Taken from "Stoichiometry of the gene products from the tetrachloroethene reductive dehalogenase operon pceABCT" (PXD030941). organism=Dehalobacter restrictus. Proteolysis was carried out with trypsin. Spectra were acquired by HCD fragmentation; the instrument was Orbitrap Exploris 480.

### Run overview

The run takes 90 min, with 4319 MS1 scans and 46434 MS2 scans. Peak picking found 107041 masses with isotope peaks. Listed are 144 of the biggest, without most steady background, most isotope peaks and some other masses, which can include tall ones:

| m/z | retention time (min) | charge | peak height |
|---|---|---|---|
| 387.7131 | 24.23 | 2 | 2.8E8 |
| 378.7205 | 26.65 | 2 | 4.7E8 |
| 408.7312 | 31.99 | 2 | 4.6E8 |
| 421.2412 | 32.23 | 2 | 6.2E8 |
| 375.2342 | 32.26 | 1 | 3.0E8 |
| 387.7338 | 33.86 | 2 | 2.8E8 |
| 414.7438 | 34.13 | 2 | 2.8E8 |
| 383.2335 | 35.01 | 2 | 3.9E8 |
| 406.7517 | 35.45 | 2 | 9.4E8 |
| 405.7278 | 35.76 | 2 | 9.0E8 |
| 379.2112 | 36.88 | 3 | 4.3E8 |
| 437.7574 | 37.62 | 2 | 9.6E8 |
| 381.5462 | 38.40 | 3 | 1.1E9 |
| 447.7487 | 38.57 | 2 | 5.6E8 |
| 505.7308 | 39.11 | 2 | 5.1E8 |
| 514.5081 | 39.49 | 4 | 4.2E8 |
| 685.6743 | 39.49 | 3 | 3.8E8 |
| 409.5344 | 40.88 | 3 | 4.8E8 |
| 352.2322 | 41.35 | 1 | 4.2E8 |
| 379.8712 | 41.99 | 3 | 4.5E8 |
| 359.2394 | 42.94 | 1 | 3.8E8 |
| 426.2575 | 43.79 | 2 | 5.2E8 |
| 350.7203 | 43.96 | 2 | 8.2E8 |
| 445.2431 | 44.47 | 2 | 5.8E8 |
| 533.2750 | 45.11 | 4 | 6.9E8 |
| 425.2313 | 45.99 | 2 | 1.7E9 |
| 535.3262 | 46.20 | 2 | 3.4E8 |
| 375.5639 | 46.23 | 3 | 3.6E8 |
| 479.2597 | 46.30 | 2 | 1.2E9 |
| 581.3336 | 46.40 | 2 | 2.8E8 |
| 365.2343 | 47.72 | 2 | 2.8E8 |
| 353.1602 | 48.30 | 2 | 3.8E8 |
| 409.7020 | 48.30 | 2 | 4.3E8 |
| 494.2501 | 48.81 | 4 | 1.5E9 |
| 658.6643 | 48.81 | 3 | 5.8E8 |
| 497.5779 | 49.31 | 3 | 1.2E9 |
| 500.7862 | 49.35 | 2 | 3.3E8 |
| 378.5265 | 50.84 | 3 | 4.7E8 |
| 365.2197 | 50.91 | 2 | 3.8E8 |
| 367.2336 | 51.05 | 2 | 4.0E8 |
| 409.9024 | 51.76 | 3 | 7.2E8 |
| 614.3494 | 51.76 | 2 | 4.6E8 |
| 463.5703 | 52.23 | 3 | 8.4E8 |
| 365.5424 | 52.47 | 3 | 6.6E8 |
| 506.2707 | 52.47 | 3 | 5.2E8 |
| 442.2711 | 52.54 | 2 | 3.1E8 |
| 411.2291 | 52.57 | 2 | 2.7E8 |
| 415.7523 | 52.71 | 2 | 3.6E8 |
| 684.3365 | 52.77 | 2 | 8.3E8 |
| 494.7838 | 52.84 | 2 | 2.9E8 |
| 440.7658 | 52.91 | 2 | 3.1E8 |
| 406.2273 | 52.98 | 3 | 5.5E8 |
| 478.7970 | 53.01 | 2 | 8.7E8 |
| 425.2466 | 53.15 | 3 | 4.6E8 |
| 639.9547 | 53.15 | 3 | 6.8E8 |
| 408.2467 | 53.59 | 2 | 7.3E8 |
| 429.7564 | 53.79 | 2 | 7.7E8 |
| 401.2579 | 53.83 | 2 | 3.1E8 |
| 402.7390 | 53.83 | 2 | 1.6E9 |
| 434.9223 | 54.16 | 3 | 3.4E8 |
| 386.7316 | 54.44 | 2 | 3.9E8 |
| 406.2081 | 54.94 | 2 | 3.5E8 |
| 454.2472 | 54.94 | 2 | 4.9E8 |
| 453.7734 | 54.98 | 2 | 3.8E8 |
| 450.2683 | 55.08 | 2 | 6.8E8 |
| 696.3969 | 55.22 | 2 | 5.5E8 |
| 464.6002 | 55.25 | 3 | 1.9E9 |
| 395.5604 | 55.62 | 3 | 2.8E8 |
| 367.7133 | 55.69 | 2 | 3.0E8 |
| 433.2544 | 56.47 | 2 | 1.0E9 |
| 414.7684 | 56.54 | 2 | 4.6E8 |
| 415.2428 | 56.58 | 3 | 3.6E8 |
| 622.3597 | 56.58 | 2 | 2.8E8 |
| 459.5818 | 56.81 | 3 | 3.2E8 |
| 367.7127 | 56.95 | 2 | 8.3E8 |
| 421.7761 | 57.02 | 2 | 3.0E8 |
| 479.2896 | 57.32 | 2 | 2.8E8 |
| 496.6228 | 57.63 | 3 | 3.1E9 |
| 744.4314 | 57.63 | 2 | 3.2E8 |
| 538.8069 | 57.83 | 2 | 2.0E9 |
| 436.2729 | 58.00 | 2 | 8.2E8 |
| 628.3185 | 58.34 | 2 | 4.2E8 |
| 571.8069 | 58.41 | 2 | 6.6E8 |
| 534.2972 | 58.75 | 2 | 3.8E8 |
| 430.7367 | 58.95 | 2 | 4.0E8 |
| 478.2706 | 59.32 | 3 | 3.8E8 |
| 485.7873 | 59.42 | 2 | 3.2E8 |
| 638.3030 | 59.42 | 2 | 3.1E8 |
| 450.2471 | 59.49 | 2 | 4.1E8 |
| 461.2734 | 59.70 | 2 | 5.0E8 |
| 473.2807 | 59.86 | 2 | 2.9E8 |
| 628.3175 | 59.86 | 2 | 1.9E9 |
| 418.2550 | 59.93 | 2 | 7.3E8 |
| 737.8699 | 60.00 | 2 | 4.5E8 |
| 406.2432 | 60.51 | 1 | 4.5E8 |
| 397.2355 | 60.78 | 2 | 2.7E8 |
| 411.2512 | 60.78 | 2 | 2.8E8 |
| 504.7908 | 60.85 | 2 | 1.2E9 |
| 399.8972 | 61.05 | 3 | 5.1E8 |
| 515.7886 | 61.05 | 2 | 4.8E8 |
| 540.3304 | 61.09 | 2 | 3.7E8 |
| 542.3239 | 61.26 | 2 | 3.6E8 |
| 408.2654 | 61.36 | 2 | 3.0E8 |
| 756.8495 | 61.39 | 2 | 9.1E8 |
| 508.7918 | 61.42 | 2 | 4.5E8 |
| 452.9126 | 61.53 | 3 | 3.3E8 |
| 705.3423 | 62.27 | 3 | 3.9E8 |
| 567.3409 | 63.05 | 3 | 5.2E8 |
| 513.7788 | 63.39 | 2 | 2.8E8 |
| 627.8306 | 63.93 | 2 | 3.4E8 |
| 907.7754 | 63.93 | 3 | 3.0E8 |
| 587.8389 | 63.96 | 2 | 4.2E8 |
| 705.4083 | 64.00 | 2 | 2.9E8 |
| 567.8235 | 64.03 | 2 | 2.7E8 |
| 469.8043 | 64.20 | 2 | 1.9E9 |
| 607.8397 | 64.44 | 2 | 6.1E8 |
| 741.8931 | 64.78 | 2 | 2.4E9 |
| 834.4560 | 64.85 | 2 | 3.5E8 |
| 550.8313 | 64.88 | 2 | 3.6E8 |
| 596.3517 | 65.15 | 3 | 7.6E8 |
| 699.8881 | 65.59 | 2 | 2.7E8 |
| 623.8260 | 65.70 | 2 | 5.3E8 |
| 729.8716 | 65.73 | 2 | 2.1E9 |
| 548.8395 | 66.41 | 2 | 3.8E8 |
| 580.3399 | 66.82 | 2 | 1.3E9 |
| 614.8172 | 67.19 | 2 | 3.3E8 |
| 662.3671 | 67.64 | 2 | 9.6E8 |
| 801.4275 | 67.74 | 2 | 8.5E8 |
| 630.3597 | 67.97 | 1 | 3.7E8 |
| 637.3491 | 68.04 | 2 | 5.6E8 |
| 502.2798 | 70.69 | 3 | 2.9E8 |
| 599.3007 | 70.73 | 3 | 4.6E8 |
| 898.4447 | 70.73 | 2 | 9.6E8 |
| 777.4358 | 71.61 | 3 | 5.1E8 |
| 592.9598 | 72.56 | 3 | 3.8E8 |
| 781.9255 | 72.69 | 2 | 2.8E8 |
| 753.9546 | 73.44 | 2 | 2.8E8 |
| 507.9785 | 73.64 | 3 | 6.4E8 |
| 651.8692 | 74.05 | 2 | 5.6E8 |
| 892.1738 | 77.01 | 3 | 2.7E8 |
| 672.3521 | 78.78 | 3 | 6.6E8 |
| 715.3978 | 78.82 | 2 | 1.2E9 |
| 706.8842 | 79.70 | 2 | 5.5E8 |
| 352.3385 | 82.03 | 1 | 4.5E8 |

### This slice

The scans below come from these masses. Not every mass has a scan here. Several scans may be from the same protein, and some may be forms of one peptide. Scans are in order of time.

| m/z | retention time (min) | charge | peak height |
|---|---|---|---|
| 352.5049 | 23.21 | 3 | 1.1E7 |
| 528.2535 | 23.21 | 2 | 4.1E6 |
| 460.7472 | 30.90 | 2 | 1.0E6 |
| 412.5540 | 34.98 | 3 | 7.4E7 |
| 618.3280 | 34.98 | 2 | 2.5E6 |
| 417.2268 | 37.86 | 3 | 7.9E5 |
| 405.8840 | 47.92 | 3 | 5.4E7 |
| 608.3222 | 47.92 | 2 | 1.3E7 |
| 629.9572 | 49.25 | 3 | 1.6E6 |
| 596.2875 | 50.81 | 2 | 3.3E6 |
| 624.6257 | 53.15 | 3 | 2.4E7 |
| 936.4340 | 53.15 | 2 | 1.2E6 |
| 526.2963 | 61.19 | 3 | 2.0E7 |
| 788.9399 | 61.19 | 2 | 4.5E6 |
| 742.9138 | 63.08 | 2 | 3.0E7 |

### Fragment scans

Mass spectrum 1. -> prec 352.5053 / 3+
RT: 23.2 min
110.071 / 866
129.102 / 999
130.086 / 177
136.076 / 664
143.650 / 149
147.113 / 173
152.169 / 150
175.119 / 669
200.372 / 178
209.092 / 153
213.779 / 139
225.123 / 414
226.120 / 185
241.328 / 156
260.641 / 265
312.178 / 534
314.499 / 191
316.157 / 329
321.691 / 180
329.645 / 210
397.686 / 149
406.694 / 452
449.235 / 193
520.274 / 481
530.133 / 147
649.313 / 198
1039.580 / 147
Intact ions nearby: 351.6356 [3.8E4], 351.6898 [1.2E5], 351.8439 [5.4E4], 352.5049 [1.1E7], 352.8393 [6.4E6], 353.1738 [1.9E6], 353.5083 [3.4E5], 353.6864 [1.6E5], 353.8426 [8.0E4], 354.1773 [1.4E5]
Top candidate: DKYEAHHR 98%
From: AAA domain-containing protein (GQ588_02575, A0A857DFM6)
Explained peaks: 175.119 is y1 | 312.178 is y2 | 449.235 is y3 | 225.123 is y3++ | 520.274 is y4 | 260.641 is y4++ | 649.313 is y5 | 406.694 is y6++ | 316.157 is y5-H2O++ | 397.686 is y6-H2O++ | 226.120 is b2-H2O | 110.071 is immonium H | 136.076 is immonium Y

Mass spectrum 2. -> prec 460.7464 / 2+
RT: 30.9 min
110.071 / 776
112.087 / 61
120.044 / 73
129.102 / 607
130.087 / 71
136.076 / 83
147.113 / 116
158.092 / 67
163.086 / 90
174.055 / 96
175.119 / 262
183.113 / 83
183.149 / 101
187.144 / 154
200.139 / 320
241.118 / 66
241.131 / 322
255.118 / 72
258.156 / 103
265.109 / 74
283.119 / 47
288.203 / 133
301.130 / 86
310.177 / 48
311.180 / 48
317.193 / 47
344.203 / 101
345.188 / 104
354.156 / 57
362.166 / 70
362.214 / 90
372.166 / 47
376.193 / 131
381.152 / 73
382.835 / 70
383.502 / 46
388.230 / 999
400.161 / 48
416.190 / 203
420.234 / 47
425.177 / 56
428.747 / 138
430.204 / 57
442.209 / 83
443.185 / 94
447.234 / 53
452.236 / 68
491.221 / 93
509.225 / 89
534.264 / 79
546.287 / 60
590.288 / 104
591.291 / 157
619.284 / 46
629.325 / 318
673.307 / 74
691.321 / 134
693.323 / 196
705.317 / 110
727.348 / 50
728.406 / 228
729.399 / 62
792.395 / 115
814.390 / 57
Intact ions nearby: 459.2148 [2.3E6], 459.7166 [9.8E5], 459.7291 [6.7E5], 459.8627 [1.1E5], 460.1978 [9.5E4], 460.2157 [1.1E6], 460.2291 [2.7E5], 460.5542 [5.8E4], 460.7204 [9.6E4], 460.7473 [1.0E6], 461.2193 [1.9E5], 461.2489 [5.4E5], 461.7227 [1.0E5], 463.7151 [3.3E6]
Top candidate: KVM[Oxidation]EEIR 90%
From: AAA domain-containing protein (GQ588_02575, A0A857DFM6)
Explained peaks: 175.119 is y1 | 288.203 is y2 | 546.287 is y4 | 693.323 is y5 | 792.395 is y6 | 158.092 is y1-NH3 | 629.325 is y5-CH4SO | 428.747 is precursor-CH4SO++ | 452.236 is precursor-NH3++ | 112.087 is immonium R-NH3

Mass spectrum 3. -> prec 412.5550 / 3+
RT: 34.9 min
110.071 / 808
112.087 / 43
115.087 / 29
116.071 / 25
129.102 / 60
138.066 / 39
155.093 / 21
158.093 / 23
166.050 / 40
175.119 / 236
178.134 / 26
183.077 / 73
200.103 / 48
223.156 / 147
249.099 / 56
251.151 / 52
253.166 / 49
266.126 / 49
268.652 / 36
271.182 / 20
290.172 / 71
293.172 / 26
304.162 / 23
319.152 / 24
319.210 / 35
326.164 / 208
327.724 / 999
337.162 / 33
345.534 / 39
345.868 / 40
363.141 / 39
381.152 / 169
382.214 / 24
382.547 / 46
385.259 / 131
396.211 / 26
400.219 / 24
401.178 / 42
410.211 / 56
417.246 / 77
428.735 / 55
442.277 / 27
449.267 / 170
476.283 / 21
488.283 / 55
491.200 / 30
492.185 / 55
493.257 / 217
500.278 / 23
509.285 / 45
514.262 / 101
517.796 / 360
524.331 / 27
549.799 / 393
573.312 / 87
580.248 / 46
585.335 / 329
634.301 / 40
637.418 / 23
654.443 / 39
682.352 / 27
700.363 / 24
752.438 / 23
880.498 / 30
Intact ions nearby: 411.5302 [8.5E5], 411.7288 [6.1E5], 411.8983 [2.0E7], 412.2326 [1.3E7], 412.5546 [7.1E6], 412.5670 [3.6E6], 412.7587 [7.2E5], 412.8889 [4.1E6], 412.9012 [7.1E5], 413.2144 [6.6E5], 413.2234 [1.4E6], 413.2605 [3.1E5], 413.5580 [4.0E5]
Top candidate: HIERDPALER 99%
From: AAA domain-containing protein (GQ588_02575, A0A857DFM6)
Explained peaks: 175.119 is y1 | 304.162 is y2 | 417.246 is y3 | 488.283 is y4 | 585.335 is y5 | 293.172 is y5++ | 700.363 is y6 | 428.735 is y7++ | 493.257 is y8++ | 549.799 is y9++ | 251.151 is b2 | 268.652 is b4++ | 326.164 is b5++ | 410.211 is b7++ | 158.093 is y1-NH3 | 400.219 is y3-NH3 | 682.352 is y6-H2O | 634.301 is b5-NH3 | 223.156 is a2 | 401.178 is internal-ERD | 514.262 is internal-IERD | 110.071 is immonium H | 112.087 is immonium R-NH3
Further peaks fit a co-eluting peptide: AQHQDIRPLR [z=3] - 200.103 is b2 | 337.162 is b3 | 385.259 is y3 | 580.248 is b5 | 654.443 is y5

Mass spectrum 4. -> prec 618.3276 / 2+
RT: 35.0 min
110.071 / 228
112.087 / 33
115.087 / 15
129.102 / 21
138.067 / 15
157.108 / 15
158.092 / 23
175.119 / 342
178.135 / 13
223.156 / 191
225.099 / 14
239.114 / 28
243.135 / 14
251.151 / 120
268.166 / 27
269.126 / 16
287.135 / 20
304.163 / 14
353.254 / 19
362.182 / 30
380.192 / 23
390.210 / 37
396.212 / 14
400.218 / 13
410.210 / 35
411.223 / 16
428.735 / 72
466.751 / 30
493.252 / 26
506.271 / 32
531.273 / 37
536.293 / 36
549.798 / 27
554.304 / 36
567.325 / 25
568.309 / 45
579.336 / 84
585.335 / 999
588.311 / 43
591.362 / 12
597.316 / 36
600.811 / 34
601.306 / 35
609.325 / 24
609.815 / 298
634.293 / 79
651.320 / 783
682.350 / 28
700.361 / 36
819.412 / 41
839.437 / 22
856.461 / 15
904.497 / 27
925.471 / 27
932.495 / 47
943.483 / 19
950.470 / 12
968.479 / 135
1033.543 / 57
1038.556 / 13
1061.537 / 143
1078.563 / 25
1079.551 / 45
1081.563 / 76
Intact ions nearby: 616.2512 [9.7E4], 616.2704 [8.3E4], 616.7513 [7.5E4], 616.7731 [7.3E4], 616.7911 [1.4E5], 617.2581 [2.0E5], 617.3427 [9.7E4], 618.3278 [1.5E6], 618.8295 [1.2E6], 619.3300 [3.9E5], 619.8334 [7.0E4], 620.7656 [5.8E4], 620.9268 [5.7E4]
Same neutral mass as scan 3, in a different charge state and at about the same time. The peaks in common include that scan's b7++, y1, y2, y5, y6, y7++, y8++ and y9++.
Top candidate: HIERDPALER 99%
From: AAA domain-containing protein (GQ588_02575, A0A857DFM6)
Explained peaks: 175.119 is y1 | 304.163 is y2 | 585.335 is y5 | 700.361 is y6 | 856.461 is y7 | 428.735 is y7++ | 493.252 is y8++ | 549.798 is y9++ | 251.151 is b2 | 380.192 is b3 | 536.293 is b4 | 651.320 is b5 | 819.412 is b7 | 410.210 is b7++ | 932.495 is b8 | 466.751 is b8++ | 1061.537 is b9 | 531.273 is b9++ | 157.108 is y1-H2O | 158.092 is y1-NH3 | 287.135 is y2-NH3 | 400.218 is y3-NH3 | 567.325 is y5-H2O | 568.309 is y5-NH3 | 682.350 is y6-H2O | 839.437 is y7-NH3 | 968.479 is y8-NH3 | 1081.563 is y9-NH3 | 362.182 is b3-H2O | 634.293 is b5-NH3 | 223.156 is a2 | 904.497 is a8 | 1033.543 is a9 | 609.325 is precursor-H2O++ | 609.815 is precursor-NH3++ | 243.135 is internal-IE | 411.223 is internal-PALE | 110.071 is immonium H | 112.087 is immonium R-NH3

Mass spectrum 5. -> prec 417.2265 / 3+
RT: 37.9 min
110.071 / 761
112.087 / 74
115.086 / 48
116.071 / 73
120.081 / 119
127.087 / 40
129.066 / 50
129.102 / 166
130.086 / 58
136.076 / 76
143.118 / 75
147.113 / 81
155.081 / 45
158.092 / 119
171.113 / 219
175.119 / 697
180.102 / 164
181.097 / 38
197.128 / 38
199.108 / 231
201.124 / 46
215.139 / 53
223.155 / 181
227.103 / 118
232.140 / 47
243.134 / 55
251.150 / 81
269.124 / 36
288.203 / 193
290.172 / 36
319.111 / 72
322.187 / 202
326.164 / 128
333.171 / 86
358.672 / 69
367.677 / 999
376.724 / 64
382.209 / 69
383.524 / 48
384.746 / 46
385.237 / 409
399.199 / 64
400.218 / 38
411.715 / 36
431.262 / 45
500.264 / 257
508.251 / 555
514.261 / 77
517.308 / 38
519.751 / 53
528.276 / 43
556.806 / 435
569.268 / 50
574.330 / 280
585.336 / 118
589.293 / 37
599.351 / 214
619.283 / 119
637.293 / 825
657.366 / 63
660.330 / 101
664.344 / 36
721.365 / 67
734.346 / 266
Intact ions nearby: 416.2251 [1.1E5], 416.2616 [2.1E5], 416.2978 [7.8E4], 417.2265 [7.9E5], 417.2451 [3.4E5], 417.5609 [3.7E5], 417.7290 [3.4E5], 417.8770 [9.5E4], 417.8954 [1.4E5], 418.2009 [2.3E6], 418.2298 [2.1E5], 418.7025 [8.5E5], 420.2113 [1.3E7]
Relative to scan 3, the neutral mass is about 14.01 Da heavier. The peaks in common include that scan's b2, b5++ and y1. Shifted by that mass, divided by the ion's charge: that scan's y3 to 431.262, y5 to 599.351, y8++ to 500.264, y9++ to 556.806.
Top candidate: HIERDPALE[Methyl]R 80%
From: AAA domain-containing protein (GQ588_02575, A0A857DFM6), if the peptide is right
Explained peaks: 175.119 is y1 | 431.262 is y3 | 599.351 is y5 | 500.264 is y8++ | 556.806 is y9++ | 251.150 is b2 | 326.164 is b5++ | 158.092 is y1-NH3 | 223.155 is a2 | 514.261 is internal-IERD | 110.071 is immonium H | 112.087 is immonium R-NH3

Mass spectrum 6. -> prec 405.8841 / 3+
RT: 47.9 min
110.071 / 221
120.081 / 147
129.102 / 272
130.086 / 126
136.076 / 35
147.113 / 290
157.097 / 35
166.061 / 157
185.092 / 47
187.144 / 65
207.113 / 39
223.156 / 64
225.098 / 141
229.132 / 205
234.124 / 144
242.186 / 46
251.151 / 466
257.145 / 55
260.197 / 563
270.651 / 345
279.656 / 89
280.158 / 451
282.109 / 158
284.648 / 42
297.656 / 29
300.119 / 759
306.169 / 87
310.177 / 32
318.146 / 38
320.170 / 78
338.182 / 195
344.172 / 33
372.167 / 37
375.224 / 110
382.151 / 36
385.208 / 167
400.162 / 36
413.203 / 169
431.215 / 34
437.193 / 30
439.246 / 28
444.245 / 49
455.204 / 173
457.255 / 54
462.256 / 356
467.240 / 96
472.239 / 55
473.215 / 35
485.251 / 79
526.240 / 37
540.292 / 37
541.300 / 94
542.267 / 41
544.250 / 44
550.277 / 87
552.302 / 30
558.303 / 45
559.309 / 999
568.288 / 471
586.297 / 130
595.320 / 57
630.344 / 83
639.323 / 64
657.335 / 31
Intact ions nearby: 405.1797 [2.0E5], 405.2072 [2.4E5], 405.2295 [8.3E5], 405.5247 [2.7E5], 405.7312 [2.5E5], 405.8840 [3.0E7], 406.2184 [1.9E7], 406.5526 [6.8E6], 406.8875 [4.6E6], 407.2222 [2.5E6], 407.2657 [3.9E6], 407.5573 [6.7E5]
Top candidate: IHSFTAPSDLK 99%
From: AAA domain-containing protein (GQ588_02575, A0A857DFM6)
Explained peaks: 147.113 is y1 | 260.197 is y2 | 375.224 is y3 | 462.256 is y4 | 559.309 is y5 | 280.158 is y5++ | 630.344 is y6 | 251.151 is b2 | 338.182 is b3 | 485.251 is b4 | 586.297 is b5 | 657.335 is b6 | 129.102 is y1-H2O | 130.086 is y1-NH3 | 242.186 is y2-H2O | 444.245 is y4-H2O | 541.300 is y5-H2O | 320.170 is b3-H2O | 467.240 is b4-H2O | 234.124 is b4-H2O++ | 568.288 is b5-H2O | 284.648 is b5-H2O++ | 639.323 is b6-H2O | 223.156 is a2 | 457.255 is a4 | 558.303 is a5 | 157.097 is internal-PS-CO | 185.092 is internal-PS | 225.098 is internal-HS | 282.109 is internal-PSD-H2O | 300.119 is internal-PSD | 372.167 is internal-HSF | 413.203 is internal-PSDL | 473.215 is internal-HSFT | 110.071 is immonium H | 120.081 is immonium F

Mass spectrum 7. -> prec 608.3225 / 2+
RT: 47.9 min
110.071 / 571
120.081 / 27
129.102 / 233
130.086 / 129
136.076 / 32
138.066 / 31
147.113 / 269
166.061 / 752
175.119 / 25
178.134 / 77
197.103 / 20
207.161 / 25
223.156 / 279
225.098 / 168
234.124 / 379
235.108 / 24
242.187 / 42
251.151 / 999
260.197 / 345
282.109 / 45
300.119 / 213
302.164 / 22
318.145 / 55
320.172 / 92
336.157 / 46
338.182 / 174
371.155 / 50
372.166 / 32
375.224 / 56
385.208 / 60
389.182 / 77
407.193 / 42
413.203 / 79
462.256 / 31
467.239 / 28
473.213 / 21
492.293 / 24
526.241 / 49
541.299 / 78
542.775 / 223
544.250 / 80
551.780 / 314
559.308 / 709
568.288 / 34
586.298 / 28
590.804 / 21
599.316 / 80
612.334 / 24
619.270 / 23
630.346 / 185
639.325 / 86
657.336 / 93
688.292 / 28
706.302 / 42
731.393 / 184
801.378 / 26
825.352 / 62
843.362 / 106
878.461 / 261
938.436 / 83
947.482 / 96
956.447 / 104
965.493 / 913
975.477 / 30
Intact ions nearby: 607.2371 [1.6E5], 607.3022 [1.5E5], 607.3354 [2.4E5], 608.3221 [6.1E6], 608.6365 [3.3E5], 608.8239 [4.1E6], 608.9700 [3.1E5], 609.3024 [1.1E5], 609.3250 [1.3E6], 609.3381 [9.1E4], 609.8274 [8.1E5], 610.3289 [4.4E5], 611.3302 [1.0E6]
Same neutral mass as scan 6, in a different charge state and at about the same time. The peaks in common include scan 6's b5, b6, y1, y2, y3, y4, y5 and y6.
Top candidate: IHSFTAPSDLK 99%
From: AAA domain-containing protein (GQ588_02575, A0A857DFM6)
Explained peaks: 147.113 is y1 | 260.197 is y2 | 375.224 is y3 | 462.256 is y4 | 559.308 is y5 | 630.346 is y6 | 731.393 is y7 | 878.461 is y8 | 965.493 is y9 | 551.780 is y10++ | 251.151 is b2 | 338.182 is b3 | 586.298 is b5 | 657.336 is b6 | 956.447 is b9 | 129.102 is y1-H2O | 130.086 is y1-NH3 | 242.187 is y2-H2O | 541.299 is y5-H2O | 612.334 is y6-H2O | 947.482 is y9-H2O | 542.775 is y10-H2O++ | 320.172 is b3-H2O | 467.239 is b4-H2O | 568.288 is b5-H2O | 639.325 is b6-H2O | 938.436 is b9-H2O | 223.156 is a2 | 599.316 is precursor-H2O++ | 197.103 is internal-HS-CO | 225.098 is internal-HS | 235.108 is internal-SF | 282.109 is internal-PSD-H2O | 300.119 is internal-PSD | 318.145 is internal-SFT-H2O | 336.157 is internal-SFT | 371.155 is internal-APSD | 372.166 is internal-HSF | 407.193 is internal-SFTA | 413.203 is internal-PSDL | 473.213 is internal-HSFT | 110.071 is immonium H | 120.081 is immonium F

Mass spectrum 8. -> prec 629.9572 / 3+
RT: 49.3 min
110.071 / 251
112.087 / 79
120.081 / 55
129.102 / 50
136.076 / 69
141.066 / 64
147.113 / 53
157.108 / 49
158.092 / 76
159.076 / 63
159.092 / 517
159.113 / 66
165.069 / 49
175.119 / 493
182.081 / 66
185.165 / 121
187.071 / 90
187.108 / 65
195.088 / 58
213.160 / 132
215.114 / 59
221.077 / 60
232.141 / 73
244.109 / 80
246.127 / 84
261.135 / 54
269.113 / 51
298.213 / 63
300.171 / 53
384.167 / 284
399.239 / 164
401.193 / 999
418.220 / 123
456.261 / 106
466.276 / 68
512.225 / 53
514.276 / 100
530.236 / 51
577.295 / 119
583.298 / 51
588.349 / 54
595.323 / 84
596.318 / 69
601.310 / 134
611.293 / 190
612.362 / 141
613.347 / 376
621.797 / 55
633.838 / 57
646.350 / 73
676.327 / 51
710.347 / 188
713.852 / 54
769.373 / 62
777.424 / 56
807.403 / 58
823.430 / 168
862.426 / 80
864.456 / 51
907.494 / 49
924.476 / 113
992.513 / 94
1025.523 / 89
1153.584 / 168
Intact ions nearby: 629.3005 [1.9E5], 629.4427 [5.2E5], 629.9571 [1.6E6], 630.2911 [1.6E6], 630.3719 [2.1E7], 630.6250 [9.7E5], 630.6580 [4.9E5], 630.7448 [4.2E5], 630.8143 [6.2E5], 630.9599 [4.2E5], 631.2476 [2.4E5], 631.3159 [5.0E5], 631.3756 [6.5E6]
Top candidate: GEM[Oxidation]QC[Carbamidomethyl]IGATTLDEYRK 99%
From: AAA domain-containing protein (GQ588_02575, A0A857DFM6)
Explained peaks: 147.113 is y1 | 466.276 is y3 | 595.323 is y4 | 710.347 is y5 | 823.430 is y6 | 924.476 is y7 | 1025.523 is y8 | 1153.584 is y10 | 577.295 is y10++ | 633.838 is y11++ | 713.852 is y12++ | 187.071 is b2 | 129.102 is y1-H2O | 769.373 is y13-NH3++ | 159.076 is a2 | 112.087 is immonium R-NH3 | 136.076 is immonium Y

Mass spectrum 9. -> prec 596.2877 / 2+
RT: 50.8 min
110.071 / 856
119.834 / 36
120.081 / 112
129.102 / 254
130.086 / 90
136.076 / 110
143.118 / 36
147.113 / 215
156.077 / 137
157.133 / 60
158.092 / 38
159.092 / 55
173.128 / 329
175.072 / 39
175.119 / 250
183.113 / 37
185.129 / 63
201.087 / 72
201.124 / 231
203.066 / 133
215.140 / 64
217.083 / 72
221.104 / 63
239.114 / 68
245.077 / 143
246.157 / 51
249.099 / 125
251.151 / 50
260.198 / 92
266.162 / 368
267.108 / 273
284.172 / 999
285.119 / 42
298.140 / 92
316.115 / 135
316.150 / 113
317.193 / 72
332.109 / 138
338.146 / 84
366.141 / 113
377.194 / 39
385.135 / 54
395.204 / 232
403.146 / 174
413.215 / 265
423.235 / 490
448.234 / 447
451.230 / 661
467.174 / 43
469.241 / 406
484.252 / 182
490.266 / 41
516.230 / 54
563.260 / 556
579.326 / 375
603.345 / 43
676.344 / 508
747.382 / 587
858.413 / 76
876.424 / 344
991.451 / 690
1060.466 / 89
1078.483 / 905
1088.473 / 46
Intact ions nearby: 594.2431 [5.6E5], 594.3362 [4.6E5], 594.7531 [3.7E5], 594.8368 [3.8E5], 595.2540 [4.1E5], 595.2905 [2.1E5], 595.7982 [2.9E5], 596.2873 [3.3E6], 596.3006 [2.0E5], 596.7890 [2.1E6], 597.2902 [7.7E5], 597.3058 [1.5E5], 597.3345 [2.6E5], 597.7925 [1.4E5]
Top candidate: ISDEAIDMAAR 99%
From: AAA domain-containing protein (GQ588_02575, A0A857DFM6)
Explained peaks: 175.119 is y1 | 246.157 is y2 | 317.193 is y3 | 448.234 is y4 | 563.260 is y5 | 676.344 is y6 | 747.382 is y7 | 876.424 is y8 | 991.451 is y9 | 1078.483 is y10 | 201.124 is b2 | 316.150 is b3 | 516.230 is b5 | 158.092 is y1-NH3 | 858.413 is y8-H2O | 1060.466 is y10-H2O | 183.113 is b2-H2O | 298.140 is b3-H2O | 173.128 is a2 | 157.133 is internal-AI-CO | 175.072 is internal-SD-CO | 185.129 is internal-AI | 201.087 is internal-EA | 203.066 is internal-SD | 217.083 is internal-DE-CO | 245.077 is internal-DE | 316.115 is internal-DEA | 332.109 is internal-SDE | 403.146 is internal-SDEA

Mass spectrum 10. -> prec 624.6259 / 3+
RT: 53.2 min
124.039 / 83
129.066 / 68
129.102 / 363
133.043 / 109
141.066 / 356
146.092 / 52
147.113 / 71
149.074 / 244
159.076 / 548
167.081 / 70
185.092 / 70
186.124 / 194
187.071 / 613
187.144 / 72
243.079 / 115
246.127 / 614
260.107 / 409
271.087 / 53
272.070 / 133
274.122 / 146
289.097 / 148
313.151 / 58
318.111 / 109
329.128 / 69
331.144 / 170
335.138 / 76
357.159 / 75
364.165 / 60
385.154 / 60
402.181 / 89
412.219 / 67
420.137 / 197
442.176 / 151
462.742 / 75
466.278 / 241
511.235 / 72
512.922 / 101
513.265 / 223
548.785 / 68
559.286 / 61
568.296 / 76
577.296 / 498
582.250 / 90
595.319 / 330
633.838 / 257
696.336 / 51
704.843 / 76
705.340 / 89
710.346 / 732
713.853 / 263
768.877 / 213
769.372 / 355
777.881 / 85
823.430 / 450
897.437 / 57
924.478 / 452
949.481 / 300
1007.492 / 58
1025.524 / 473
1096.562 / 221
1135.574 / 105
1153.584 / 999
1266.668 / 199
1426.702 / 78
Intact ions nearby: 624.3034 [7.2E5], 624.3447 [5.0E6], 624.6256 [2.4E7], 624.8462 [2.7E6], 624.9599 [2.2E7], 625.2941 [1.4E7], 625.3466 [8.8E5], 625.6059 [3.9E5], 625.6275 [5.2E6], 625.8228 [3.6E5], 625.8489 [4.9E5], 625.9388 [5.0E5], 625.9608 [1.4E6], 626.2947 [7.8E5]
Compared with scan 8, this peptide measures about 15.99 Da lighter. Shared peaks include that scan's y5, y6, y7, y8, y10, y10++, y11++ and y12++.
Top candidate: GEMQC[Carbamidomethyl]IGATTLDEYRK 99%
From: AAA domain-containing protein (GQ588_02575, A0A857DFM6)
Explained peaks: 147.113 is y1 | 466.278 is y3 | 595.319 is y4 | 710.346 is y5 | 823.430 is y6 | 412.219 is y6++ | 924.478 is y7 | 462.742 is y7++ | 1025.524 is y8 | 513.265 is y8++ | 1096.562 is y9 | 548.785 is y9++ | 1153.584 is y10 | 577.296 is y10++ | 1266.668 is y11 | 633.838 is y11++ | 1426.702 is y12 | 713.853 is y12++ | 777.881 is y13++ | 187.071 is b2 | 318.111 is b3 | 129.102 is y1-H2O | 1135.574 is y10-H2O | 568.296 is y10-H2O++ | 704.843 is y12-H2O++ | 705.340 is y12-NH3++ | 768.877 is y13-H2O++ | 769.372 is y13-NH3++ | 159.076 is a2 | 129.066 is internal-GA | 246.127 is internal-C[Carbamidomethyl]I-CO | 260.107 is internal-MQ | 274.122 is internal-C[Carbamidomethyl]I | 289.097 is internal-QC[Carbamidomethyl] | 331.144 is internal-C[Carbamidomethyl]IG | 402.181 is internal-QC[Carbamidomethyl]I | 420.137 is internal-MQC[Carbamidomethyl] | 133.043 is immonium C(cam)

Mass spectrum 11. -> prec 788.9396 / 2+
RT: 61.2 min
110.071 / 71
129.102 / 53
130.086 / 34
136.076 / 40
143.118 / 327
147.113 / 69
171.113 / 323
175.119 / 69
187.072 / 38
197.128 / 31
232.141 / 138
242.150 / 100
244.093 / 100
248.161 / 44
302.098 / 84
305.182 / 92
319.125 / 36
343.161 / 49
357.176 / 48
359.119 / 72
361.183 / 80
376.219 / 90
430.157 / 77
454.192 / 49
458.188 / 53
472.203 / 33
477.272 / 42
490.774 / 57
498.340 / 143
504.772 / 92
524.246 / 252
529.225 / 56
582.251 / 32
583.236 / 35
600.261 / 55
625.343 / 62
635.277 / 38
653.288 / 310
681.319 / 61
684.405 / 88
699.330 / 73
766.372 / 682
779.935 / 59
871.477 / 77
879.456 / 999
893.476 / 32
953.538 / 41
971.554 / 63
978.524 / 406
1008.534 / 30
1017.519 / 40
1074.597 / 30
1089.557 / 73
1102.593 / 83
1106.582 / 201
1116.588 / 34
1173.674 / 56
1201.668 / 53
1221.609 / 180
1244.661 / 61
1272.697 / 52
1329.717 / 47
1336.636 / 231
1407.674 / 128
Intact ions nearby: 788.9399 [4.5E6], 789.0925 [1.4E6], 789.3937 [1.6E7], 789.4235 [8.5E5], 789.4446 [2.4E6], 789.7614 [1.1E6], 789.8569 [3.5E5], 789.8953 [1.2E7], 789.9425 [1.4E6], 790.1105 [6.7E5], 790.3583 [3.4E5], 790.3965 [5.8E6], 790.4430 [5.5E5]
Top candidate: RVVTLDLSSMVAGTK 90%
From: AAA domain-containing protein (GQ588_02575, A0A857DFM6)
Explained peaks: 147.113 is y1 | 248.161 is y2 | 305.182 is y3 | 376.219 is y4 | 893.476 is y9 | 684.405 is b6 | 971.554 is b9 | 1102.593 is b10 | 1201.668 is b11 | 1272.697 is b12 | 1329.717 is b13 | 129.102 is y1-H2O | 130.086 is y1-NH3 | 953.538 is b9-H2O | 477.272 is b9-H2O++ | 1074.597 is a10 | 1173.674 is a11 | 779.935 is precursor-H2O++
Further peaks fit a co-eluting peptide: GLADDQVILEYEGR [z=2] - 171.113 is b2 | 175.119 is y1 | 232.141 is y2 | 242.150 is b3 | 357.176 is b4 | 361.183 is y3 | 472.203 is b5 | 524.246 is y4 | 600.261 is b6 | 653.288 is y5 | 699.330 is b7 | 766.372 is y6 | 879.456 is y7 | 978.524 is y8 | 1106.582 is y9 | 1221.609 is y10 | 1336.636 is y11 | 1407.674 is y12

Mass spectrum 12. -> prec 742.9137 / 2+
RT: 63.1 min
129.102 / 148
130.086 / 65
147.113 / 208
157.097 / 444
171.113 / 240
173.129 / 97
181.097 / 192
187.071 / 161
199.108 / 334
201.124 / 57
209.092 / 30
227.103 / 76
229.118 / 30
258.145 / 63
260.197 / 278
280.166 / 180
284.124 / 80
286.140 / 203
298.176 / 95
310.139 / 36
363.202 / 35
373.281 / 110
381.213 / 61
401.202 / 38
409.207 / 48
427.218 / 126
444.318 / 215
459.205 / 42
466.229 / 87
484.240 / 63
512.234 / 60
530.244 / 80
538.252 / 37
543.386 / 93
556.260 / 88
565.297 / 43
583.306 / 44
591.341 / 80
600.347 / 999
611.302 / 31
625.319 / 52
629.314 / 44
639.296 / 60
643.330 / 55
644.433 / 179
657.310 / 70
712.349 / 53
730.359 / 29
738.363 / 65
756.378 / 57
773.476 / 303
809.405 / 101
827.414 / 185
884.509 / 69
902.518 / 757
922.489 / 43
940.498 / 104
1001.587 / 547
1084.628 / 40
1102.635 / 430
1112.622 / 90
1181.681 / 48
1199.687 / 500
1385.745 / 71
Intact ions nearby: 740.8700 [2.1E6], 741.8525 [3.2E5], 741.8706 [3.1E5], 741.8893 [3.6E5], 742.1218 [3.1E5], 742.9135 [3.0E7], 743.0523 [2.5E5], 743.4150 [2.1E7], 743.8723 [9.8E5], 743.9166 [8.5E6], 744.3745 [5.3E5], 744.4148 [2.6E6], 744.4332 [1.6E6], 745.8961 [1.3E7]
Top candidate: VGEPTVEETVAILK 99%
From: AAA domain-containing protein (GQ588_02575, A0A857DFM6)
Explained peaks: 147.113 is y1 | 260.197 is y2 | 373.281 is y3 | 444.318 is y4 | 543.386 is y5 | 644.433 is y6 | 773.476 is y7 | 902.518 is y8 | 1001.587 is y9 | 1102.635 is y10 | 1199.687 is y11 | 600.347 is y11++ | 1385.745 is y13 | 157.097 is b2 | 286.140 is b3 | 484.240 is b5 | 583.306 is b6 | 712.349 is b7 | 130.086 is y1-NH3 | 884.509 is y8-H2O | 1084.628 is y10-H2O | 1181.681 is y11-H2O | 591.341 is y11-H2O++ | 466.229 is b5-H2O | 565.297 is b6-H2O | 129.102 is a2 | 258.145 is a3 | 171.113 is internal-VA | 173.129 is internal-TV-CO | 181.097 is internal-PT-H2O | 187.071 is internal-GE | 199.108 is internal-PT | 201.124 is internal-TV | 209.092 is internal-EP-H2O | 227.103 is internal-EP | 229.118 is internal-VE | 280.166 is internal-PTV-H2O | 284.124 is internal-GEP | 298.176 is internal-PTV | 401.202 is internal-ETVA | 427.218 is internal-EPTV | 459.205 is internal-TVEE | 556.260 is internal-PTVEE | 657.310 is internal-PTVEET

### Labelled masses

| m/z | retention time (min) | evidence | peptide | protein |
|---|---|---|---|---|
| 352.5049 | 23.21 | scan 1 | DKYEAHHR | AAA domain-containing protein (A0A857DFM6) |
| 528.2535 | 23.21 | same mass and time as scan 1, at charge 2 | DKYEAHHR | AAA domain-containing protein (A0A857DFM6) |
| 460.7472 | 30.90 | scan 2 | KVM[Oxidation]EEIR | AAA domain-containing protein (A0A857DFM6) |
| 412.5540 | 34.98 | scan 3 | HIERDPALER | AAA domain-containing protein (A0A857DFM6) |
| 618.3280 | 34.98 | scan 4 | HIERDPALER | AAA domain-containing protein (A0A857DFM6) |
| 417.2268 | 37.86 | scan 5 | HIERDPALE[Methyl]R (uncertain) | AAA domain-containing protein (A0A857DFM6), if the peptide is right |
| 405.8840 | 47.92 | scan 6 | IHSFTAPSDLK | AAA domain-containing protein (A0A857DFM6) |
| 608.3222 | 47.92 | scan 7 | IHSFTAPSDLK | AAA domain-containing protein (A0A857DFM6) |
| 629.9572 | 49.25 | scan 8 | GEM[Oxidation]QC[Carbamidomethyl]IGATTLDEYRK | AAA domain-containing protein (A0A857DFM6) |
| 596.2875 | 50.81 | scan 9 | ISDEAIDMAAR | AAA domain-containing protein (A0A857DFM6) |
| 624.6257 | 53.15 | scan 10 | GEMQC[Carbamidomethyl]IGATTLDEYRK | AAA domain-containing protein (A0A857DFM6) |
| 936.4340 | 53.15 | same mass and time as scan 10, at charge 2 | GEMQC[Carbamidomethyl]IGATTLDEYRK | AAA domain-containing protein (A0A857DFM6) |
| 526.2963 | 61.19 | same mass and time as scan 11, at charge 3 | RVVTLDLSSMVAGTK | AAA domain-containing protein (A0A857DFM6) |
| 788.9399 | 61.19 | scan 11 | RVVTLDLSSMVAGTK | AAA domain-containing protein (A0A857DFM6) |
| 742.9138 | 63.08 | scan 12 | VGEPTVEETVAILK | AAA domain-containing protein (A0A857DFM6) |

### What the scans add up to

- Scans 1, 2, 3, 4, 6, 7, 8, 9, 10, 11 and 12: 8 peptides of AAA domain-containing protein (GQ588_02575, A0A857DFM6). These scans cover residues 245-259, 270-276, 314-339, 346-359, 363-370, 373-383 and 411-421 of its 827 residues. Scan 5 may belong here too.